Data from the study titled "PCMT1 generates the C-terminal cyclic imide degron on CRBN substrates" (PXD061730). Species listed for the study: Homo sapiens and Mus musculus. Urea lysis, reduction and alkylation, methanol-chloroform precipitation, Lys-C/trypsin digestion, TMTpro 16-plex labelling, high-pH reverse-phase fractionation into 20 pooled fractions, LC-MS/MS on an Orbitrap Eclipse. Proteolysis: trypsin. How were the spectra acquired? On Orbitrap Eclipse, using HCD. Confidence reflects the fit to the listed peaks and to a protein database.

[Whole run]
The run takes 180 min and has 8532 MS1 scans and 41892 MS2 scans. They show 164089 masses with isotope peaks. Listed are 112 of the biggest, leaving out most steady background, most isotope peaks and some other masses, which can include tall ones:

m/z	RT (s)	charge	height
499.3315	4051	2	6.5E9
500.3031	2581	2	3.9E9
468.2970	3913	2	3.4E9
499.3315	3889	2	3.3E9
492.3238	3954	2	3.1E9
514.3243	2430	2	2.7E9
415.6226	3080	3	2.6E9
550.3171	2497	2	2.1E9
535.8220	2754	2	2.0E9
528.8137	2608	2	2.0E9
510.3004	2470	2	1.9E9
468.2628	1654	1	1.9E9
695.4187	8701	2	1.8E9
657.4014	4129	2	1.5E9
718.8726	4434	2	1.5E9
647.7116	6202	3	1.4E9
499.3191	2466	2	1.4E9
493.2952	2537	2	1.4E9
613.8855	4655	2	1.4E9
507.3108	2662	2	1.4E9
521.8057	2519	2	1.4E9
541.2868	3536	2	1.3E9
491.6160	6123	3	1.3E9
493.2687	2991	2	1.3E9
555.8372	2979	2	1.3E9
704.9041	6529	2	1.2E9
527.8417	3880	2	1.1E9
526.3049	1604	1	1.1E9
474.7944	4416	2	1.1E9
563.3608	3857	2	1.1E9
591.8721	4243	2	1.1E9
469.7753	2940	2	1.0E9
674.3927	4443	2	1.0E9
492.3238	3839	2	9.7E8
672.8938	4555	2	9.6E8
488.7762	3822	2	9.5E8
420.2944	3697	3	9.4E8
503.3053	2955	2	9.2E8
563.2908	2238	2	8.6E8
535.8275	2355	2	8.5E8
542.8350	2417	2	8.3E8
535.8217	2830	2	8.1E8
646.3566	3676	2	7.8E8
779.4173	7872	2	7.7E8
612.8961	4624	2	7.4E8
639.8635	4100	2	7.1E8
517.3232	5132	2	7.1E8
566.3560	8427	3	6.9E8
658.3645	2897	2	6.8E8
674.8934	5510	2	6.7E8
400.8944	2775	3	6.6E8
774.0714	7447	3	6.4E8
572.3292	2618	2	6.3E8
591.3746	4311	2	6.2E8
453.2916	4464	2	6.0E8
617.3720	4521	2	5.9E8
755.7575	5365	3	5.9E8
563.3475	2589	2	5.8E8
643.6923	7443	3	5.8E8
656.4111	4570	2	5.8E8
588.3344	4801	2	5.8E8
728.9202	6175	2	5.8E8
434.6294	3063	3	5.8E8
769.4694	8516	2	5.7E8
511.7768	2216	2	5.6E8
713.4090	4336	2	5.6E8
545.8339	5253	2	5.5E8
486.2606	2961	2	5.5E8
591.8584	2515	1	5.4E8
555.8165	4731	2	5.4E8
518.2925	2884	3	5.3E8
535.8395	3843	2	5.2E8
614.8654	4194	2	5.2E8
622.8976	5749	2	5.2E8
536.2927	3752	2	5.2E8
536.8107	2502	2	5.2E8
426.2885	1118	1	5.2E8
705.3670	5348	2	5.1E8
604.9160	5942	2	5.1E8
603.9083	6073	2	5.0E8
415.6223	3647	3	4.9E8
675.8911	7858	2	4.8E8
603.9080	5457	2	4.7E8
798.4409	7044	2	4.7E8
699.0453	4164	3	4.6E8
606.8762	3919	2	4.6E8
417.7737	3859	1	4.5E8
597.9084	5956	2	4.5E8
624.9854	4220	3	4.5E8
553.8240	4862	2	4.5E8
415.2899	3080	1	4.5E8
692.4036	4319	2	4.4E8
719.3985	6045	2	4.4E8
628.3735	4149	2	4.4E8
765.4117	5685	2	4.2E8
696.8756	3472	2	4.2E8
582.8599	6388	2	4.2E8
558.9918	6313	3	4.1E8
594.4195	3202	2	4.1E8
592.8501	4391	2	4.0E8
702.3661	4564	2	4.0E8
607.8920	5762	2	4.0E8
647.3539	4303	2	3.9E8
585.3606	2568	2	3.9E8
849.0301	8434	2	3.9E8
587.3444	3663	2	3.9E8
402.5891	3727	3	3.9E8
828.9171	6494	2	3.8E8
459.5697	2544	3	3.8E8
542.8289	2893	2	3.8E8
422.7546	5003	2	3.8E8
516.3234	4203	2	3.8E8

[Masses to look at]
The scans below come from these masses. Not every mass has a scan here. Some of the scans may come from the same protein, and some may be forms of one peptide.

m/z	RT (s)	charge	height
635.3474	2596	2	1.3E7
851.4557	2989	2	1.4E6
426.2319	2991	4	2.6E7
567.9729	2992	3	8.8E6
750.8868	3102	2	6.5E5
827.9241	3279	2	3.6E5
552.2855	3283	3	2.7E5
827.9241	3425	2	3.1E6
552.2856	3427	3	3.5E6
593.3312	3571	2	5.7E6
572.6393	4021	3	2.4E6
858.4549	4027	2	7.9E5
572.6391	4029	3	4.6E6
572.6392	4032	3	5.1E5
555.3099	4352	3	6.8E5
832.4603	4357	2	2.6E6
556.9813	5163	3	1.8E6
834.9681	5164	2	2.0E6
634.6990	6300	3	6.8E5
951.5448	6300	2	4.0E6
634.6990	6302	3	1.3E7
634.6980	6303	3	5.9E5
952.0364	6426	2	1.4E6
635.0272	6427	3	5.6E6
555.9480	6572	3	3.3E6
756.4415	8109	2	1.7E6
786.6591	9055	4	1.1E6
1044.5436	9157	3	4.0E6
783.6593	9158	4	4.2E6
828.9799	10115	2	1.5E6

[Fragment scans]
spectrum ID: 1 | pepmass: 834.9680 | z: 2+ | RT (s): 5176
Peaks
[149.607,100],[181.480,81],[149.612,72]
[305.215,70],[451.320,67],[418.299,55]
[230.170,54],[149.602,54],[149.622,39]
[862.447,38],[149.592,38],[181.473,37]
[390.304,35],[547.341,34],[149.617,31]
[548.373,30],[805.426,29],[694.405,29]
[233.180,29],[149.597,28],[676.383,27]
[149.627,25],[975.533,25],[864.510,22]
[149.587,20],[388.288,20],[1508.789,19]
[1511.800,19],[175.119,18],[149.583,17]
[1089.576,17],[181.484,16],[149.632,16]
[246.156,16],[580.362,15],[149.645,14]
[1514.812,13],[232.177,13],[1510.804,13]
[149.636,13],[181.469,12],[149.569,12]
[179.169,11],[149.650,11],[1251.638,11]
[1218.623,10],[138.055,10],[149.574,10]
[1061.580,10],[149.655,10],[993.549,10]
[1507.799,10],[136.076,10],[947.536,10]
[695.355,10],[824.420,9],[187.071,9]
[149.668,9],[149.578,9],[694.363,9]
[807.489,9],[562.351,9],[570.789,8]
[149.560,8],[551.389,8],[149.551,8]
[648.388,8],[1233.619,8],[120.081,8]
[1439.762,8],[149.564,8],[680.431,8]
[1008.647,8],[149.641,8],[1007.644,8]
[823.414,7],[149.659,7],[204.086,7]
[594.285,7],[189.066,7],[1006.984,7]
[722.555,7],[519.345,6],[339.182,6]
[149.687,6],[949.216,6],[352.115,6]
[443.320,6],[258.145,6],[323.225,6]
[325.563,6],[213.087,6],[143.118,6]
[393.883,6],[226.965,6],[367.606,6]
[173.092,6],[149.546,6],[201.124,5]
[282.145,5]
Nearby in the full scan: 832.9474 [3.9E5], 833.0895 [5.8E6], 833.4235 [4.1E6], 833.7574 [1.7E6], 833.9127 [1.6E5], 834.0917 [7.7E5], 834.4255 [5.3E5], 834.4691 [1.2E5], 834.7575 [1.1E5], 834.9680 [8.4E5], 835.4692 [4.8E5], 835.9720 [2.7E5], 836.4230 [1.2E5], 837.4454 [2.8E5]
Explained peaks: y1 at 451.320, y2 at 580.362, y3 at 694.405, y4 at 807.489, y5 at 864.510, y6 at 993.549, y8 at 1251.638, b1 at 418.299, b2 at 547.341, b3 at 676.383, b4 at 805.426, b5 at 862.447, b6 at 975.533, b7 at 1089.576, b8 at 1218.623, y2-H2O at 562.351, y8-H2O at 1233.619, a1 at 390.304, a2 at 519.345, a3 at 648.388, a6 at 947.536, a7 at 1061.580, tag ion at 305.215
Candidates, best first: {"[+304.2071]-IEEEGLNEK[+304.2071]": "99%"}
Source protein: High mobility group nucleosome-binding domain-containing protein 5 (Hmgn5, Q9JL35)

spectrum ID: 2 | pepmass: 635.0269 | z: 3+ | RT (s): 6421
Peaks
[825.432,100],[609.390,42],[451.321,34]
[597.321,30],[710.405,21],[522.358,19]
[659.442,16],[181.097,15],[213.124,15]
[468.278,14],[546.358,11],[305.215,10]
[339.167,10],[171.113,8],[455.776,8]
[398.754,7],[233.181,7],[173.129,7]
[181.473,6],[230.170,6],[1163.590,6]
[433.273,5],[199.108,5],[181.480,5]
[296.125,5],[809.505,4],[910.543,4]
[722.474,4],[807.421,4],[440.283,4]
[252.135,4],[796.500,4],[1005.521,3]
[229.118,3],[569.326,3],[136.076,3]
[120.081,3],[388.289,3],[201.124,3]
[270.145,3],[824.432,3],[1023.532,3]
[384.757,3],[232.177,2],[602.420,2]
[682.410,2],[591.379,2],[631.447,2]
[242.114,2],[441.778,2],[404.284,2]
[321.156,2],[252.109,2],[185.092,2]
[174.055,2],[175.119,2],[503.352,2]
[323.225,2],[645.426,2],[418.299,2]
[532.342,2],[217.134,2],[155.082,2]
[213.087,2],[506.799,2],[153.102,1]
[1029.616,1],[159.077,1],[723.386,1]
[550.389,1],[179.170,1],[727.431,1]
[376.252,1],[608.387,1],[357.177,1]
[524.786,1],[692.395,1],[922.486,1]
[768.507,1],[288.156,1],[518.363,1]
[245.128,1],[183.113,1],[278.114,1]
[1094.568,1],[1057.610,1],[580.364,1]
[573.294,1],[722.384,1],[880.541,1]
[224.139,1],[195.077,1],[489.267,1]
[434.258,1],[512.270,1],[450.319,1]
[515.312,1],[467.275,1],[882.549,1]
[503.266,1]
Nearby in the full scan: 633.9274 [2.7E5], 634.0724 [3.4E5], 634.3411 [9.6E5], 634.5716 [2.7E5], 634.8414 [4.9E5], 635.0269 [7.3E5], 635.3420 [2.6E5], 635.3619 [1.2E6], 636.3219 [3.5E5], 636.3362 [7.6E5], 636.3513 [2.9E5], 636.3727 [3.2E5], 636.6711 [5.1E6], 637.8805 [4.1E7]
Explained peaks: y1 at 451.321, y2 at 522.358, y3 at 609.390, y4 at 722.474, y5 at 809.505, y6 at 880.541, b1 at 468.278, b2 at 597.321, b3 at 710.405, b4 at 825.432, b5 at 922.486, b6 at 1023.532, b7 at 1094.568, y3-H2O at 591.379, b3-H2O at 692.395, b4-H2O at 807.421, b6-H2O at 1005.521, b8-H2O at 1163.590, a1 at 440.283, a2 at 569.326, a3 at 682.410, int. AS at 159.077, int. PT-CO at 171.113, int. SI-CO at 173.129, int. PT-H2O at 181.097, int. SI-H2O at 183.113, int. DP-CO at 185.092, int. PT at 199.108, int. SI at 201.124, int. DP at 213.087, int. LD at 229.118, int. PTA-H2O at 252.135, int. PTA at 270.145, int. SIS at 288.156, int. PTAS at 357.177, Y immonium at 136.076, tag ion at 305.215
Candidates, best first: {"[+304.2071]-YQ[+0.9840]LDPTASISAK[+304.2071]": "99%"}
Source protein: Non-selective voltage-gated ion channel VDAC2 (Vdac2, Q60930)

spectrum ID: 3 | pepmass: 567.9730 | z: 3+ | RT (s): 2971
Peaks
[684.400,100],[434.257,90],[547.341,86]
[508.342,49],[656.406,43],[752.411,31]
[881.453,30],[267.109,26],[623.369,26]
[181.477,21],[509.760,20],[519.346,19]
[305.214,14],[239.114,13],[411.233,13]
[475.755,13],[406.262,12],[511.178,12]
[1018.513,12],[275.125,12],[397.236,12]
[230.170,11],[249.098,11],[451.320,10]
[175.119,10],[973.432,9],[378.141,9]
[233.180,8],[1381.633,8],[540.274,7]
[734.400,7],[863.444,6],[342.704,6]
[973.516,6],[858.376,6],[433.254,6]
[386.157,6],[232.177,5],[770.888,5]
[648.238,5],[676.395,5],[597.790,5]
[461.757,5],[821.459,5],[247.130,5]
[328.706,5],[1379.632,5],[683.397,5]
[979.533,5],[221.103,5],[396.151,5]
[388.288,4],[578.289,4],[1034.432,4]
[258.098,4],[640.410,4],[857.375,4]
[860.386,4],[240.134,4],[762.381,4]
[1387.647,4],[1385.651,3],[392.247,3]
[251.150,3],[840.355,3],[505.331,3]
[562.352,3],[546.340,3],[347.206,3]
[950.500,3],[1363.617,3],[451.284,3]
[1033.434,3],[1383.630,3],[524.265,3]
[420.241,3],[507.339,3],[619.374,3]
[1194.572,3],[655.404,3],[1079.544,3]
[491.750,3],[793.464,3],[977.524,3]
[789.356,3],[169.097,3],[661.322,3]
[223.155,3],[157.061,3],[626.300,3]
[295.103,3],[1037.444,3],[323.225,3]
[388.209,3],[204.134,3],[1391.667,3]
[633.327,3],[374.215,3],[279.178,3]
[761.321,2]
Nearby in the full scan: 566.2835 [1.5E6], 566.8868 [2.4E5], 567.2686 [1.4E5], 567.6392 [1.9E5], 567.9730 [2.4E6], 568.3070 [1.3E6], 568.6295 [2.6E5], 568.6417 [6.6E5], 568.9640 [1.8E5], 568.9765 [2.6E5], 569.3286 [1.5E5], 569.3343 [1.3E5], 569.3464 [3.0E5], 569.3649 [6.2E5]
Explained peaks: y1 at 451.320, y2 at 508.342, y3 at 623.369, y4 at 752.411, y5 at 881.453, y6 at 1018.513, y6++ at 509.760, y7++ at 578.289, b1 at 434.257, b2 at 547.341, b3 at 684.400, b3++ at 342.704, b4 at 821.459, b4++ at 411.233, b5 at 950.500, b5++ at 475.755, b6 at 1079.544, b6++ at 540.274, b7 at 1194.572, b7++ at 597.790, b8++ at 626.300, y4-H2O at 734.400, y5-H2O at 863.444, a1 at 406.262, a2 at 519.346, a3 at 656.406, a4 at 793.464, int. IH-CO at 223.155, int. HE-CO at 239.114, int. HH-CO at 247.130, int. HE-H2O at 249.098, int. IH at 251.150, int. HE at 267.109, int. HH at 275.125, int. HEE-H2O at 378.141, int. IHH at 388.209, int. HEE at 396.151, int. HEED at 511.178, tag ion at 305.214
Candidates, best first: {"[+304.2071]-EIHHEEDGK[+304.2071]": "99%"}
Source protein: High mobility group nucleosome-binding domain-containing protein 5 (Hmgn5, Q9JL35)

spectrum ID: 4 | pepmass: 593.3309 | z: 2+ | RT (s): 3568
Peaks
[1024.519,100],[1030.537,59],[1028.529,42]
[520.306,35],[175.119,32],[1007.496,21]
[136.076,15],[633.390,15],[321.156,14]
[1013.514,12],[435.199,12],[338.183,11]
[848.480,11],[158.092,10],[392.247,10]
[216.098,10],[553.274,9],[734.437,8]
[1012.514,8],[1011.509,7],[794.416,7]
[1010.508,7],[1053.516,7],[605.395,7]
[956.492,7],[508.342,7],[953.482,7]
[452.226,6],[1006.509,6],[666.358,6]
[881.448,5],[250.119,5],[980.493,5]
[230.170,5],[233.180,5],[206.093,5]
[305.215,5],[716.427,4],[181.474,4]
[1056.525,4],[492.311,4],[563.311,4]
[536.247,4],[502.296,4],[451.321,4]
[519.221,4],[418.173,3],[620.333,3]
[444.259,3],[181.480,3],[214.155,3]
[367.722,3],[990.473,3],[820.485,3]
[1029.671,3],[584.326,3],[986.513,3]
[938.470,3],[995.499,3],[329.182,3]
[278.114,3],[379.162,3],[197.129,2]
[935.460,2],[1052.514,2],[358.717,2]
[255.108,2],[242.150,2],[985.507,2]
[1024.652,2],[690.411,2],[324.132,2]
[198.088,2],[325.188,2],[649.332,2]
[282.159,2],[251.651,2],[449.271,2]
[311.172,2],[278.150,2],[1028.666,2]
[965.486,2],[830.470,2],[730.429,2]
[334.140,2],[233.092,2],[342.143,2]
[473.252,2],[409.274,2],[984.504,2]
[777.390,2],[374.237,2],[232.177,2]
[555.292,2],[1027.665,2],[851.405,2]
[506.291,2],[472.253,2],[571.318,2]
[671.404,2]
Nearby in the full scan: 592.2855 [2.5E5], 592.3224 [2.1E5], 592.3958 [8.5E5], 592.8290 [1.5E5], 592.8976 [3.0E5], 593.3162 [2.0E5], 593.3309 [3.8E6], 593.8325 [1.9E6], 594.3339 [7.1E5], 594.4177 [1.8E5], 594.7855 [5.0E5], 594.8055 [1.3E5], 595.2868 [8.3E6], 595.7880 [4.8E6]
Explained peaks: y1 at 175.119, y2 at 338.183, y3 at 452.226, y4 at 553.274, y5 at 666.358, y6 at 794.416, b1 at 392.247, b2 at 520.306, b3 at 633.390, b4 at 734.437, b5 at 848.480, y1-NH3 at 158.092, y2-NH3 at 321.156, y3-NH3 at 435.199, y4-NH3 at 536.247, y5-NH3 at 649.332, y6-NH3 at 777.390, b2-H2O at 502.296, b4-H2O at 716.427, b5-H2O at 830.470, a2 at 492.311, a3 at 605.395, a5 at 820.485, parent-H2O++ at 584.326, int. ITN-H2O at 311.172, int. ITN at 329.182, int. TNY at 379.162, Y immonium at 136.076, tag ion at 305.215
Candidates, best first: {"[+304.2071]-SQITNYR": "99%"}
Source protein: PH and SEC7 domain-containing protein 3 (Psd3, Q2PFD7)

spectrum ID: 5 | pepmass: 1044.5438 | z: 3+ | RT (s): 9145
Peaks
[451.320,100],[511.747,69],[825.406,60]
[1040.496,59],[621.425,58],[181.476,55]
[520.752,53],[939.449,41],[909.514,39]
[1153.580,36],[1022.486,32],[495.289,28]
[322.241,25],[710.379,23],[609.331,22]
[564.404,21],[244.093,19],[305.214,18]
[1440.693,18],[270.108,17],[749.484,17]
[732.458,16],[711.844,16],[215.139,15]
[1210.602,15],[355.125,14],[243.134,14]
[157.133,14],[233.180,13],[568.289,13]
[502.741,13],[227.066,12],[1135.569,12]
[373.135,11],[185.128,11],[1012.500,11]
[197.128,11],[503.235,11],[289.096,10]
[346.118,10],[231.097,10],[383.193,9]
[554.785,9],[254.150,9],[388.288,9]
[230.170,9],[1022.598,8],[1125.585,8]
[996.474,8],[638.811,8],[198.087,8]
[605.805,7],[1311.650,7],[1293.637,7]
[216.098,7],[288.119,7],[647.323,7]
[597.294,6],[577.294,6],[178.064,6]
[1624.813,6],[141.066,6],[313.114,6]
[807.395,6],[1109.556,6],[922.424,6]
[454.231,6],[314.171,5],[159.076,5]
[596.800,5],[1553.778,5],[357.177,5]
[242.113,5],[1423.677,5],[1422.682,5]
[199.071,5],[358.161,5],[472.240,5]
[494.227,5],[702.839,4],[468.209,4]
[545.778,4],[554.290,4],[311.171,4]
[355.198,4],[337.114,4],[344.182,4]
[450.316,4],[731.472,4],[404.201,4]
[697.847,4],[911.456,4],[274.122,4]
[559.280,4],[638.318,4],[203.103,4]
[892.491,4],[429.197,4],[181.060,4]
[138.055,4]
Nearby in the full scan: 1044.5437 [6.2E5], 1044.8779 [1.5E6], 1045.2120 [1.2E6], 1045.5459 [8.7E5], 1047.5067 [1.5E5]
Explained peaks: y1 at 451.320, y2 at 564.404, y3 at 621.425, y4 at 749.484, y5 at 909.514, y6 at 1022.598, b1 at 495.289, b2 at 609.331, b3 at 710.379, b4 at 825.406, b5 at 939.449, b6 at 1040.496, b7 at 1153.580, b8 at 1210.602, b9 at 1311.650, b10 at 1440.693, b11 at 1553.778, b12 at 1624.813, y4-H2O at 731.472, y4-NH3 at 732.458, y5-NH3 at 892.491, b4-H2O at 807.395, b5-NH3 at 922.424, b6-H2O at 1022.486, b7-H2O at 1135.569, b9-H2O at 1293.637, b10-H2O at 1422.682, b10-NH3 at 1423.677, a5 at 911.456, a6 at 1012.500, a7 at 1125.585, int. GT-H2O at 141.066, int. IA-CO at 157.133, int. GT at 159.076, int. IA at 185.128, int. TL-H2O at 197.128, int. NT-H2O at 198.087, int. TE-CO at 203.103, int. TL at 215.139, int. NT at 216.098, int. TE at 231.097, int. EI at 243.134, int. DQ at 244.093, int. GTE-H2O at 270.108, int. IC[+57.0215] at 274.122, int. GTE at 288.119, int. C[+57.0215]Q at 289.096, int. EIA at 314.171, int. TEI at 344.182, int. C[+57.0215]QG at 346.118, int. EDQ-H2O at 355.125, int. DQI at 357.177, int. IED at 358.161, int. EDQ at 373.135, int. AIED at 429.197, tag ion at 305.214
Candidates, best first: {"[+304.2071]-W[+3.9949]NTDNTLGTEIAIEDQIC[+57.0215]QGLK[+304.2071]": "90%"}
Source protein: Non-selective voltage-gated ion channel VDAC2 (Vdac2, Q60930)

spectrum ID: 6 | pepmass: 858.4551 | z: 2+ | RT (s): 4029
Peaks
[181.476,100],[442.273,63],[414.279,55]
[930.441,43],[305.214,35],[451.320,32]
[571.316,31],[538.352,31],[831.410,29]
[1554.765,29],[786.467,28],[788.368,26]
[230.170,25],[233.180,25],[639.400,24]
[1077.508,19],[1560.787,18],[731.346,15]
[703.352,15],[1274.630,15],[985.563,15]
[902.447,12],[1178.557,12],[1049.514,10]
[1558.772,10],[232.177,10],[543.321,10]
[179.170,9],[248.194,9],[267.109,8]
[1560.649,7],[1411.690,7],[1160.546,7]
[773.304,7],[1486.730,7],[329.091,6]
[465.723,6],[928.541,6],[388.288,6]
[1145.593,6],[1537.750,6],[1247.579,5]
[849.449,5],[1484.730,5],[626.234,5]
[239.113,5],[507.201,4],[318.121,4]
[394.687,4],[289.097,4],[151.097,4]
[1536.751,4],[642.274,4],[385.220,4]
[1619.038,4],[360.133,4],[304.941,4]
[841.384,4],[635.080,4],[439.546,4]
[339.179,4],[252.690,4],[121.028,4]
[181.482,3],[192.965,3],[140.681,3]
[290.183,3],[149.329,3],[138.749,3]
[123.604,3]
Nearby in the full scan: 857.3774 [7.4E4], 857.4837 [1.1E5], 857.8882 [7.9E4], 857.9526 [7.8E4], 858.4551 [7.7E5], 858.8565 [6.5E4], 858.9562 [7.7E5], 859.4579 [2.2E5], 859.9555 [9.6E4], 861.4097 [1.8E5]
Explained peaks: y1 at 451.320, y2 at 538.352, y3 at 639.400, y4 at 786.467, y6 at 928.541, y7 at 985.563, y8 at 1145.593, y9 at 1274.630, b1 at 442.273, b2 at 571.316, b3 at 731.346, b4 at 788.368, b6 at 930.441, b6++ at 465.723, b7 at 1077.508, b8 at 1178.557, b8-H2O at 1160.546, b9-H2O at 1247.579, a1 at 414.279, a2 at 543.321, a3 at 703.352, a6 at 902.447, a7 at 1049.514, parent-H2O++ at 849.449, int. C[+57.0215]GA at 289.097, int. C[+57.0215]GAA at 360.133, tag ion at 305.214
Candidates, best first: {"[+304.2071]-HEC[+57.0215]GAAFTSK[+304.2071]": "99%"}
Source protein: Cullin-4B (Cul4b, A2A432) (or a close relative)

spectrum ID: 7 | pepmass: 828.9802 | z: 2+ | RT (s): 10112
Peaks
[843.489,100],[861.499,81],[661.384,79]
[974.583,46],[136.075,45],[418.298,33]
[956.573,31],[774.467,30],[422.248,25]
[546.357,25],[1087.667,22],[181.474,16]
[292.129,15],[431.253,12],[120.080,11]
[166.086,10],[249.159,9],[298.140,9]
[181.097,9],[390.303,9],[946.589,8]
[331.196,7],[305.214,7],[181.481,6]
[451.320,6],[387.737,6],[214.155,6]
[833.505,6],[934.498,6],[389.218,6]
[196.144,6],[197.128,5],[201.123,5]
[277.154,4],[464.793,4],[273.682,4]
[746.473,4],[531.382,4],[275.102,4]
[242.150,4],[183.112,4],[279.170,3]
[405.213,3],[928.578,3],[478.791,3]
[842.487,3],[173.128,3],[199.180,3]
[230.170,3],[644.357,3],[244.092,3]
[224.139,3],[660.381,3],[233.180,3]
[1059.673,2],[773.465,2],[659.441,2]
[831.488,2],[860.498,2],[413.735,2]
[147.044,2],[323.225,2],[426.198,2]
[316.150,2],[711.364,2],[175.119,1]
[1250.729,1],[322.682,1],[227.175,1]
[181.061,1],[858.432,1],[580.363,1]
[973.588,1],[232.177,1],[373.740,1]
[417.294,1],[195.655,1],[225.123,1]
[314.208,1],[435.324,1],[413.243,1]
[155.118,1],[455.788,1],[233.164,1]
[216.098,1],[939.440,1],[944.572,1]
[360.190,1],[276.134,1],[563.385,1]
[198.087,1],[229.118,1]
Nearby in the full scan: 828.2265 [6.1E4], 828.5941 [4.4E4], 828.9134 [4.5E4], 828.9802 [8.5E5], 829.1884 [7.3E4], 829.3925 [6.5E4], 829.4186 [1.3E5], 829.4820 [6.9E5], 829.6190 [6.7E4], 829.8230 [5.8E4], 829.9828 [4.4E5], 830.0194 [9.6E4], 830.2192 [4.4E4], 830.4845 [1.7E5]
Explained peaks: y1 at 166.086, y2 at 279.170, b1 at 418.298, b2 at 546.357, b3 at 661.384, b4 at 774.467, b5 at 861.499, b6 at 974.583, b7 at 1087.667, b8 at 1250.729, y3-H2O at 389.218, b3-NH3 at 644.357, b5-H2O at 843.489, b6-H2O at 956.573, a1 at 390.303, a4 at 746.473, a5 at 833.505, a6 at 946.589, a7 at 1059.673, int. LS-CO at 173.128, int. LS-H2O at 183.112, int. LL-CO at 199.180, int. LS at 201.123, int. QL-CO at 214.155, int. QD-CO at 216.098, int. LL at 227.175, int. DL at 229.118, int. QL at 242.150, int. QD at 244.092, int. LY-CO at 249.159, int. LY at 277.154, int. YQ at 292.129, int. DLS-H2O at 298.140, int. LSL at 314.208, int. DLS at 316.150, int. LYQ at 405.213, F immonium at 120.080, Y immonium at 136.075, tag ion at 305.214
Candidates, best first: {"[+304.2071]-IQDLSLLYQLF": "99%"}
Source protein: Cullin-4B (Cul4b, A2A432)

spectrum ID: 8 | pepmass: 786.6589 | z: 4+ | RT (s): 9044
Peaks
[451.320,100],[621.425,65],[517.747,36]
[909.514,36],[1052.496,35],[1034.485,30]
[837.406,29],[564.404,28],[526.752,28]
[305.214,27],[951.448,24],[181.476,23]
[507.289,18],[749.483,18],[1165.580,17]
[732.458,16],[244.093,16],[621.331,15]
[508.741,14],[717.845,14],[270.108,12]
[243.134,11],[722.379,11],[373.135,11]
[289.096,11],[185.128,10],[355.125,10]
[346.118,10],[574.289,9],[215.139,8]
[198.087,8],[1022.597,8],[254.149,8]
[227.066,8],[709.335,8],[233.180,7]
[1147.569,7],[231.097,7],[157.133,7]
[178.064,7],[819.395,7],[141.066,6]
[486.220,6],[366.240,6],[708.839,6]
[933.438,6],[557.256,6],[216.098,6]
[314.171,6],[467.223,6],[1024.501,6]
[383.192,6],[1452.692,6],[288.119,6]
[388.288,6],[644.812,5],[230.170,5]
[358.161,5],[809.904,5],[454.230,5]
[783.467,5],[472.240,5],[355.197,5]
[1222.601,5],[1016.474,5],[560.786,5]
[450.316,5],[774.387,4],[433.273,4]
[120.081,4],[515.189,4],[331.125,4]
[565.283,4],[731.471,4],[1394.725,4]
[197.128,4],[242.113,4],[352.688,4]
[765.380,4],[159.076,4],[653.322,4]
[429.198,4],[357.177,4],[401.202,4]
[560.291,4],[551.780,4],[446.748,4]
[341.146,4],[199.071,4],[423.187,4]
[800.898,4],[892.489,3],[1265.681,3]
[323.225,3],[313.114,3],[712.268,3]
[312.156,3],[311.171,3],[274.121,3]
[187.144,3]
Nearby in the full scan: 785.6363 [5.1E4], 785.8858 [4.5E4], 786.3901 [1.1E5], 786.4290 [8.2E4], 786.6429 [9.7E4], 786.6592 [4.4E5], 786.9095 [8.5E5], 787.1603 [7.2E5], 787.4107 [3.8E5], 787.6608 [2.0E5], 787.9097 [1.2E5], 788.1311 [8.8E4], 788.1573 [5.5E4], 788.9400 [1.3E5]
Relative to scan 5, this peptide measures about 12.00 Da heavier. Recurring here: scan 5's y1, y2, y3, y4, y5 and y6. Shifted by that mass: that scan's b1 to 507.289, b2 to 621.331, b3 to 722.379, b4 to 837.406, b5 to 951.448.
Explained peaks: y1 at 451.320, y2 at 564.404, y3 at 621.425, y4 at 749.483, y5 at 909.514, y6 at 1022.597, y8 at 1265.681, y9 at 1394.725, b1 at 507.289, b2 at 621.331, b3 at 722.379, b4 at 837.406, b5 at 951.448, b6 at 1052.496, b7 at 1165.580, b8 at 1222.601, b10 at 1452.692, y4-H2O at 731.471, y4-NH3 at 732.458, y5-NH3 at 892.489, y5-NH3++ at 446.748, b4-H2O at 819.395, b5-H2O at 933.438, b6-H2O at 1034.485, b7-H2O at 1147.569, a6 at 1024.501, int. GT-H2O at 141.066, int. IA-CO at 157.133, int. GT at 159.076, int. IA at 185.128, int. TL-CO at 187.144, int. TL-H2O at 197.128, int. NT-H2O at 198.087, int. TL at 215.139, int. NT at 216.098, int. TE at 231.097, int. EI at 243.134, int. DQ at 244.093, int. GTE-H2O at 270.108, int. IC[+57.0215] at 274.121, int. GTE at 288.119, int. C[+57.0215]Q at 289.096, int. NTD-H2O at 313.114, int. EIA at 314.171, int. NTD at 331.125, int. C[+57.0215]QG at 346.118, int. EDQ-H2O at 355.125, int. DQI at 357.177, int. IED at 358.161, int. EDQ at 373.135, int. LGTE at 401.202, int. AIED at 429.198, int. IEDQ at 486.220, tag ion at 305.214
Candidates, best first: {"[+304.2071]-W[+15.9949]NTDNTLGTEIAIEDQIC[+57.0215]QGLK[+304.2071]": "90%"}
Source protein: Non-selective voltage-gated ion channel VDAC2 (Vdac2, Q60930)

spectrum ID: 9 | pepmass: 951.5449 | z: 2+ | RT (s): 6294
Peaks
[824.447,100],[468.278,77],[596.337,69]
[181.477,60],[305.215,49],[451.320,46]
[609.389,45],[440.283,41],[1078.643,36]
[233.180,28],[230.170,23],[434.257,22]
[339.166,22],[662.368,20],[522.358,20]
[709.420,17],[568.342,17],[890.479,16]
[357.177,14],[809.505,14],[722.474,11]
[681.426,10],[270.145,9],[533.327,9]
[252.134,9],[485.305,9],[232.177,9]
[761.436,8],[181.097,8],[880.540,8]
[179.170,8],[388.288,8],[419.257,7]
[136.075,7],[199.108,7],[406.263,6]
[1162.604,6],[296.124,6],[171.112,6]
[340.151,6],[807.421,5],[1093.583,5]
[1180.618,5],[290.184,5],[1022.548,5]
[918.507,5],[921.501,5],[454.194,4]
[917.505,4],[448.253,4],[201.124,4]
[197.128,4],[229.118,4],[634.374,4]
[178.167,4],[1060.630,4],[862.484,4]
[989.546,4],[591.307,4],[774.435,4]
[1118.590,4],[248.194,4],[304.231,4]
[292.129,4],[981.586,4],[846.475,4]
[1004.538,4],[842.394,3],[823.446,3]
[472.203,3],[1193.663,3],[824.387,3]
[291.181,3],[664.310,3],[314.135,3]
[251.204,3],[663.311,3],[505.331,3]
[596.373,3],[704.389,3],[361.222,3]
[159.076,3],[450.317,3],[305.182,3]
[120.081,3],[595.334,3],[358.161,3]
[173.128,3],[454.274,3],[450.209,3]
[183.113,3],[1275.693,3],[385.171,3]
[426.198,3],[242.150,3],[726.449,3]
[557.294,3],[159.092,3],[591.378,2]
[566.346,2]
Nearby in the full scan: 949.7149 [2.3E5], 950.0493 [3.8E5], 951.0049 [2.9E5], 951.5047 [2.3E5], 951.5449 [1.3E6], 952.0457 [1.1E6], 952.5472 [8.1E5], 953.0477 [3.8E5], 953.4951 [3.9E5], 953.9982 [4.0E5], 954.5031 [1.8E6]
Against scan 2, the neutral mass is about 0.98 Da lighter. Recurring here: that scan's b1, y1, y2, y3, y4, y5 and y6. Moved by the same mass: scan 2's b2 to 596.337, b3 to 709.420, b4 to 824.447, b5 to 921.501, b6 to 1022.548.
Explained peaks: y1 at 451.320, y2 at 522.358, y3 at 609.389, y4 at 722.474, y5 at 809.505, y6 at 880.540, y7 at 981.586, y8 at 1078.643, y9 at 1193.663, b1 at 468.278, b2 at 596.337, b3 at 709.420, b4 at 824.447, b5 at 921.501, b6 at 1022.548, b7 at 1093.583, b8 at 1180.618, y2-NH3 at 505.331, y3-H2O at 591.378, y8-H2O at 1060.630, b4-NH3 at 807.421, b6-H2O at 1004.538, b8-H2O at 1162.604, b9-H2O at 1275.693, a1 at 440.283, a2 at 568.342, a3 at 681.426, int. AS at 159.076, int. PT-CO at 171.112, int. SI-CO at 173.128, int. PT-H2O at 181.097, int. SI-H2O at 183.113, int. PT at 199.108, int. SI at 201.124, int. LD at 229.118, int. QL at 242.150, int. PTA-H2O at 252.134, int. PTA at 270.145, int. DPT-H2O at 296.124, int. DPT at 314.135, int. QLD at 357.177, int. DPTA at 385.171, int. PTASIS at 557.294, Y immonium at 136.075, tag ion at 305.215
Candidates, best first: {"[+304.2071]-YQLDPTASISAK[+304.2071]": "99%"}
Source protein: Non-selective voltage-gated ion channel VDAC2 (Vdac2, Q60930)

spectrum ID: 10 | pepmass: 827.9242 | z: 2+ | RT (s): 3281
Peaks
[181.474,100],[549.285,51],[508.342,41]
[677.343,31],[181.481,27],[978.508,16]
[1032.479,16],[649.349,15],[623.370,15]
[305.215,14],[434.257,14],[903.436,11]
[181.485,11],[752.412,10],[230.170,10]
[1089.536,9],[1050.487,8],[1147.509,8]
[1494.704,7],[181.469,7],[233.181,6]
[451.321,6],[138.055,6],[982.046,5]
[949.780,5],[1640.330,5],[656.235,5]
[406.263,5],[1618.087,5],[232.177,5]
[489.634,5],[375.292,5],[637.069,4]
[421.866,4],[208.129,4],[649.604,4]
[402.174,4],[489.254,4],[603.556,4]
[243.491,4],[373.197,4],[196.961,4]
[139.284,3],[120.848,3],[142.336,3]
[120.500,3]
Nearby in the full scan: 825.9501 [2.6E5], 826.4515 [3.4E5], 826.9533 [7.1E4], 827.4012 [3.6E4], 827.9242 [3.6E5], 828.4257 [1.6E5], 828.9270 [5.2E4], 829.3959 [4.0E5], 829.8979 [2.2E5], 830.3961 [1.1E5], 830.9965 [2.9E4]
Explained peaks: y1 at 451.321, y2 at 508.342, y3 at 623.370, y4 at 752.412, y6 at 978.508, b1 at 434.257, b2 at 549.285, b3 at 677.343, b5 at 903.436, b6 at 1032.479, b7 at 1147.509, y7-NH3 at 1089.536, a1 at 406.263, a3 at 649.349, tag ion at 305.215
Candidates, best first: {"[+304.2071]-EDQPEEDGK[+304.2071]": "99%"}
Source protein: High mobility group nucleosome-binding domain-containing protein 5 (Hmgn5, Q9JL35)

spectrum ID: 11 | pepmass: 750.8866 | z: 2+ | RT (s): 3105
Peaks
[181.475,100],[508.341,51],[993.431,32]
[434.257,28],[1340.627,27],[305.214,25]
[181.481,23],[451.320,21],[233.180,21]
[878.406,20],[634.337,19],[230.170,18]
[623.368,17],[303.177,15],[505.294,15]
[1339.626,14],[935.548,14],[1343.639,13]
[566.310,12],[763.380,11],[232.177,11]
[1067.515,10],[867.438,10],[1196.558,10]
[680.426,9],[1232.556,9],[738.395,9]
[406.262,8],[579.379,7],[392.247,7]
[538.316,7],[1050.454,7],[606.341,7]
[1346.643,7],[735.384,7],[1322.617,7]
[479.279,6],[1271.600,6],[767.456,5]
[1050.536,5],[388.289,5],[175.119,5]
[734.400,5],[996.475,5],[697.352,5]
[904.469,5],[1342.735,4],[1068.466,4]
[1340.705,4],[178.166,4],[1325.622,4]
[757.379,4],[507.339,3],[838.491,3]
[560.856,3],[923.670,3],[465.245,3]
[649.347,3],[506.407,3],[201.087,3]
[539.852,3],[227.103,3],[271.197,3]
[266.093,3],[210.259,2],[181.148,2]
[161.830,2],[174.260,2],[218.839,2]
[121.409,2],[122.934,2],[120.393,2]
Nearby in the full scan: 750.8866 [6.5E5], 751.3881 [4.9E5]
Explained peaks: y1 at 451.320, y2 at 508.341, y3 at 623.368, y4 at 738.395, y5 at 867.438, y6 at 996.475, y7 at 1067.515, b1 at 434.257, b2 at 505.294, b3 at 634.337, b4 at 763.380, b5 at 878.406, b6 at 993.431, b7 at 1050.454, a1 at 406.262, a3 at 606.341, a4 at 735.384, tag ion at 305.214
Candidates, best first: {"[+304.2071]-EAEEDDGK[+304.2071]": "99%"}
Source protein: High mobility group nucleosome-binding domain-containing protein 5 (Hmgn5, Q9JL35)

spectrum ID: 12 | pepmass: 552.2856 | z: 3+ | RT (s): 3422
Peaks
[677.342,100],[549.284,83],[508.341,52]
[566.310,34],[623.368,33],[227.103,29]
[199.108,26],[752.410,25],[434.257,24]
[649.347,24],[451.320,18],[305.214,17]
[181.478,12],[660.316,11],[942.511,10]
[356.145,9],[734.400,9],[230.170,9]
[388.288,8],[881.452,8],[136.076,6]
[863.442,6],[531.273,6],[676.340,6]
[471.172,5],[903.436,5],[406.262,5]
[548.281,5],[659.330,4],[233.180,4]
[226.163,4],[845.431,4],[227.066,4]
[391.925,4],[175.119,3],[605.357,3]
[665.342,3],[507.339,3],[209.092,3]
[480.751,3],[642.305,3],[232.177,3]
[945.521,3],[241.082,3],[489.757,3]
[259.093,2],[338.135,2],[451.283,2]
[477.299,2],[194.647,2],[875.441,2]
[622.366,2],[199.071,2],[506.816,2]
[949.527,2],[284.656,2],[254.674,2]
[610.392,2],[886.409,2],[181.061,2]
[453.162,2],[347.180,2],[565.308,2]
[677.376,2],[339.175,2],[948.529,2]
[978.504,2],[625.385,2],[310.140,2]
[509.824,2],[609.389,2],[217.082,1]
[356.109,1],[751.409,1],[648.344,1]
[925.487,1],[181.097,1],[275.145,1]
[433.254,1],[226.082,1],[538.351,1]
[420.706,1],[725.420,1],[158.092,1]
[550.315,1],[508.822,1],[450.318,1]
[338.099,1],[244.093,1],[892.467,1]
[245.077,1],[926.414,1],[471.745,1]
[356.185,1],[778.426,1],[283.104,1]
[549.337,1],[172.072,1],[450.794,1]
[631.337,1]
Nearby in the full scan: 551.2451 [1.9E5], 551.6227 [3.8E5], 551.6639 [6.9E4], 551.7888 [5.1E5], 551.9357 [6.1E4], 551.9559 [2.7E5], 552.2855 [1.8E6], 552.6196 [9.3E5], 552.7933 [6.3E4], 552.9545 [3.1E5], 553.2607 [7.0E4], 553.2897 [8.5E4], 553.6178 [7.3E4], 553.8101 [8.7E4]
The same neutral mass as scan 10, at another charge, but 2 min later. Shared peaks include that scan's b2, b3, b5, y1, y2, y3, y4 and y6.
Explained peaks: y1 at 451.320, y1++ at 226.163, y2 at 508.341, y2++ at 254.674, y3 at 623.368, y4 at 752.410, y5 at 881.452, y6 at 978.504, y6++ at 489.757, b1 at 434.257, b2 at 549.284, b3 at 677.342, b5 at 903.436, y3-H2O at 605.357, y4-H2O at 734.400, y5-H2O at 863.442, y6-H2O++ at 480.751, b2-H2O at 531.273, b3-H2O at 659.330, b3-NH3 at 660.316, b5-NH3 at 886.409, a1 at 406.262, a3 at 649.347, a5 at 875.441, int. PE-CO at 199.108, int. PE-H2O at 209.092, int. ED-CO at 217.082, int. ED-H2O at 227.066, int. PE at 227.103, int. EE-H2O at 241.082, int. DQ at 244.093, int. ED at 245.077, int. EE at 259.093, int. PEE-H2O at 338.135, int. PEE at 356.145, int. PEED at 471.172, tag ion at 305.214
Candidates, best first: {"[+304.2071]-EDQPEEDGK[+304.2071]": "99%"}
Source protein: High mobility group nucleosome-binding domain-containing protein 5 (Hmgn5, Q9JL35)

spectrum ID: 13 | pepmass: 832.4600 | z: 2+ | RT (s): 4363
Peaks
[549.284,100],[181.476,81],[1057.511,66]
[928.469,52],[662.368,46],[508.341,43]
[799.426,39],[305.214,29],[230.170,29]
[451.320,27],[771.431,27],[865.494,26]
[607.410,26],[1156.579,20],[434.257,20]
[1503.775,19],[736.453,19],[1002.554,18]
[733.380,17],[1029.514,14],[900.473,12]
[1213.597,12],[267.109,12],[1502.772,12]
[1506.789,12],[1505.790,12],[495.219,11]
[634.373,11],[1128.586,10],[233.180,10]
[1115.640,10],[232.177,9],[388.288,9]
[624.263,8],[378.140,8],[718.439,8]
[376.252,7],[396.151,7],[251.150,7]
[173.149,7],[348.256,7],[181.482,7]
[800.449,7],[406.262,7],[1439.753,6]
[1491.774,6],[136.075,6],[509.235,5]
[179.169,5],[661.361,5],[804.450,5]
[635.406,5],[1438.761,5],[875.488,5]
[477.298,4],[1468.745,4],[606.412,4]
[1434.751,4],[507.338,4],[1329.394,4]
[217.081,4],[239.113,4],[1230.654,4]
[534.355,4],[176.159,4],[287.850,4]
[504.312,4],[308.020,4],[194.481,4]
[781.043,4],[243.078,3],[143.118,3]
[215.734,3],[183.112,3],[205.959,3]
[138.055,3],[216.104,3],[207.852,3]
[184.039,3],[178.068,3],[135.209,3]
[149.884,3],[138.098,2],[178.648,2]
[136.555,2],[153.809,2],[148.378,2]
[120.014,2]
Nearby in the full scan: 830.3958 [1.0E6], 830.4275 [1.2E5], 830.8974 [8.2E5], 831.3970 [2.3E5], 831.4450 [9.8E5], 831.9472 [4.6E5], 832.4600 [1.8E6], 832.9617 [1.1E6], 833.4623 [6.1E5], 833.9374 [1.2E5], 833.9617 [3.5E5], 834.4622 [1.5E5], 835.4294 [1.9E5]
Explained peaks: y1 at 451.320, y2 at 508.341, y3 at 607.410, y4 at 736.453, y5 at 865.494, y6 at 1002.554, y7 at 1115.640, y8 at 1230.654, b1 at 434.257, b2 at 549.284, b3 at 662.368, b4 at 799.426, b5 at 928.469, b6 at 1057.511, b7 at 1156.579, b8 at 1213.597, y4-H2O at 718.439, a1 at 406.262, a3 at 634.373, a4 at 771.431, a5 at 900.473, a6 at 1029.514, a7 at 1128.586, int. HE-CO at 239.113, int. LH at 251.150, int. HE at 267.109, int. HEE-H2O at 378.140, int. HEE at 396.151, int. DLHE at 495.219, int. LHEE at 509.235, tag ion at 305.214
Candidates, best first: {"[+304.2071]-EDLHEEVGK[+304.2071]": "99%"}
Source protein: High mobility group nucleosome-binding domain-containing protein 5 (Hmgn5, Q9JL35)

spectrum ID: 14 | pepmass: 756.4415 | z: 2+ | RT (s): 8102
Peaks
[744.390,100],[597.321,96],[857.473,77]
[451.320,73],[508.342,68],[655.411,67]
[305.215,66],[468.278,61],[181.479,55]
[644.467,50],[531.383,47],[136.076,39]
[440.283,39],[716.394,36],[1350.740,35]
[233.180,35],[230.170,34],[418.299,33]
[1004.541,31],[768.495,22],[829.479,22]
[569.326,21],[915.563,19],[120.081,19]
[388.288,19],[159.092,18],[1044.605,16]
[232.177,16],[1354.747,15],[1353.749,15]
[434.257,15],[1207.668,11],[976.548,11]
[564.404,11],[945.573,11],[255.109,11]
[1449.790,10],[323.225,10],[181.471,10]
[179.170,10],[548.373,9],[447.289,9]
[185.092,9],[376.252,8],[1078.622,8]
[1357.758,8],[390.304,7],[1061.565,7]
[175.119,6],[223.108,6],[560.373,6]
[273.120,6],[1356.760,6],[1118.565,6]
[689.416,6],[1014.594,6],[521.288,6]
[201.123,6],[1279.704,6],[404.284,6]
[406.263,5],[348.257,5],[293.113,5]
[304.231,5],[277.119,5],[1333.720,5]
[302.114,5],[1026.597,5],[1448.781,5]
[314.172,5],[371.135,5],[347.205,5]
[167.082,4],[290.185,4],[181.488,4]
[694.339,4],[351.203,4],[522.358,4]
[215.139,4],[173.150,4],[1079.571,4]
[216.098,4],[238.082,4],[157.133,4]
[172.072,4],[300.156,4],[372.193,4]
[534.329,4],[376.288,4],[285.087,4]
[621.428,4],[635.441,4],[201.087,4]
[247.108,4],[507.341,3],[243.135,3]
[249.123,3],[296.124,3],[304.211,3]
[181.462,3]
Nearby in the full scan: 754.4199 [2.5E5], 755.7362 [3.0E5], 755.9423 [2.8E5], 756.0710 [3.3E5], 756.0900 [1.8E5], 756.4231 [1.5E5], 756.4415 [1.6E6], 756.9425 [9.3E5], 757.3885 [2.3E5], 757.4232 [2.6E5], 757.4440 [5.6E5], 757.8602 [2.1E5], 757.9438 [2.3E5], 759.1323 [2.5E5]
Explained peaks: y1 at 451.320, y2 at 508.342, y3 at 655.411, y4 at 768.495, y5 at 915.563, y6 at 1044.605, b1 at 468.278, b2 at 597.321, b3 at 744.390, b4 at 857.473, b5 at 1004.541, b6 at 1061.565, y6-H2O at 1026.597, a1 at 440.283, a2 at 569.326, a3 at 716.394, a4 at 829.479, a5 at 976.548, int. EF-CO at 249.123, int. EF at 277.119, F immonium at 120.081, Y immonium at 136.076, tag ion at 305.215
Candidates, best first: {"[+304.2071]-YEFLFGK[+304.2071]": "99%"}
Source protein: PH and SEC7 domain-containing protein 3 (Psd3, Q2PFD7)

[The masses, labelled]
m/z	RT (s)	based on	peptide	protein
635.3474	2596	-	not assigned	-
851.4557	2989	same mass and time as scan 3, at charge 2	[+304.2071]-EIHHEEDGK[+304.2071]	Hmgn5
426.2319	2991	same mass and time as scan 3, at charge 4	[+304.2071]-EIHHEEDGK[+304.2071]	Hmgn5
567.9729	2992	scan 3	[+304.2071]-EIHHEEDGK[+304.2071]	Hmgn5
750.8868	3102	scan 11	[+304.2071]-EAEEDDGK[+304.2071]	Hmgn5
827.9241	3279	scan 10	[+304.2071]-EDQPEEDGK[+304.2071]	Hmgn5
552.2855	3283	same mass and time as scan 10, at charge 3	[+304.2071]-EDQPEEDGK[+304.2071]	Hmgn5
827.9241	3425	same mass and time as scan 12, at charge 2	[+304.2071]-EDQPEEDGK[+304.2071]	Hmgn5
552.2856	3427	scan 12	[+304.2071]-EDQPEEDGK[+304.2071]	Hmgn5
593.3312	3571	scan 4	[+304.2071]-SQITNYR	Psd3
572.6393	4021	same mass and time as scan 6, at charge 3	[+304.2071]-HEC[+57.0215]GAAFTSK[+304.2071]	Cul4b (or a close relative)
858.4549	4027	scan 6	[+304.2071]-HEC[+57.0215]GAAFTSK[+304.2071]	Cul4b (or a close relative)
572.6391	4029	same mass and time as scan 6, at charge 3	[+304.2071]-HEC[+57.0215]GAAFTSK[+304.2071]	Cul4b (or a close relative)
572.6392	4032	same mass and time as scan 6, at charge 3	[+304.2071]-HEC[+57.0215]GAAFTSK[+304.2071]	Cul4b (or a close relative)
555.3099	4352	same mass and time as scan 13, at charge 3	[+304.2071]-EDLHEEVGK[+304.2071]	Hmgn5
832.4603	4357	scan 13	[+304.2071]-EDLHEEVGK[+304.2071]	Hmgn5
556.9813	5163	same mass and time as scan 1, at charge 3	[+304.2071]-IEEEGLNEK[+304.2071]	Hmgn5
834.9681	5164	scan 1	[+304.2071]-IEEEGLNEK[+304.2071]	Hmgn5
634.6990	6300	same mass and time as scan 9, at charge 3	[+304.2071]-YQLDPTASISAK[+304.2071]	Vdac2
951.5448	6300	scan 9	[+304.2071]-YQLDPTASISAK[+304.2071]	Vdac2
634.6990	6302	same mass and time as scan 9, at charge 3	[+304.2071]-YQLDPTASISAK[+304.2071]	Vdac2
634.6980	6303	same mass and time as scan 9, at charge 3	[+304.2071]-YQLDPTASISAK[+304.2071]	Vdac2
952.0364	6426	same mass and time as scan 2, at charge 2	[+304.2071]-YQ[+0.9840]LDPTASISAK[+304.2071]	Vdac2
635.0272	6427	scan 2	[+304.2071]-YQ[+0.9840]LDPTASISAK[+304.2071]	Vdac2
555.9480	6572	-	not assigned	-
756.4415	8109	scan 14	[+304.2071]-YEFLFGK[+304.2071]	Psd3
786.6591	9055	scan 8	[+304.2071]-W[+15.9949]NTDNTLGTEIAIEDQIC[+57.0215]QGLK[+304.2071]	Vdac2
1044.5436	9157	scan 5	[+304.2071]-W[+3.9949]NTDNTLGTEIAIEDQIC[+57.0215]QGLK[+304.2071]	Vdac2
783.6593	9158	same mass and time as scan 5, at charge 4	[+304.2071]-W[+3.9949]NTDNTLGTEIAIEDQIC[+57.0215]QGLK[+304.2071]	Vdac2
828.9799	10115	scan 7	[+304.2071]-IQDLSLLYQLF	Cul4b

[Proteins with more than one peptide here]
- Scans 1, 3, 10, 11, 12 and 13: 5 peptides of High mobility group nucleosome-binding domain-containing protein 5 (Hmgn5, Q9JL35). These scans cover residues 153-161, 218-225, 246-254, 273-281 and 318-326 of its 406 residues.
- Scans 2, 5, 8 and 9: 2 peptides of Non-selective voltage-gated ion channel VDAC2 (Vdac2, Q60930). These scans cover residues 87-108 and 237-248 of its 295 residues.
- Scans 4 and 14: 2 peptides of PH and SEC7 domain-containing protein 3 (Psd3, Q2PFD7). These scans cover residues 29-35 and 224-230 of its 1037 residues.
- Scans 6 and 7: 2 peptides of Cullin-4B (Cul4b, A2A432). These scans cover residues 527-537 and 692-701 of its 970 residues. 1 of the peptides could also come from a close relative.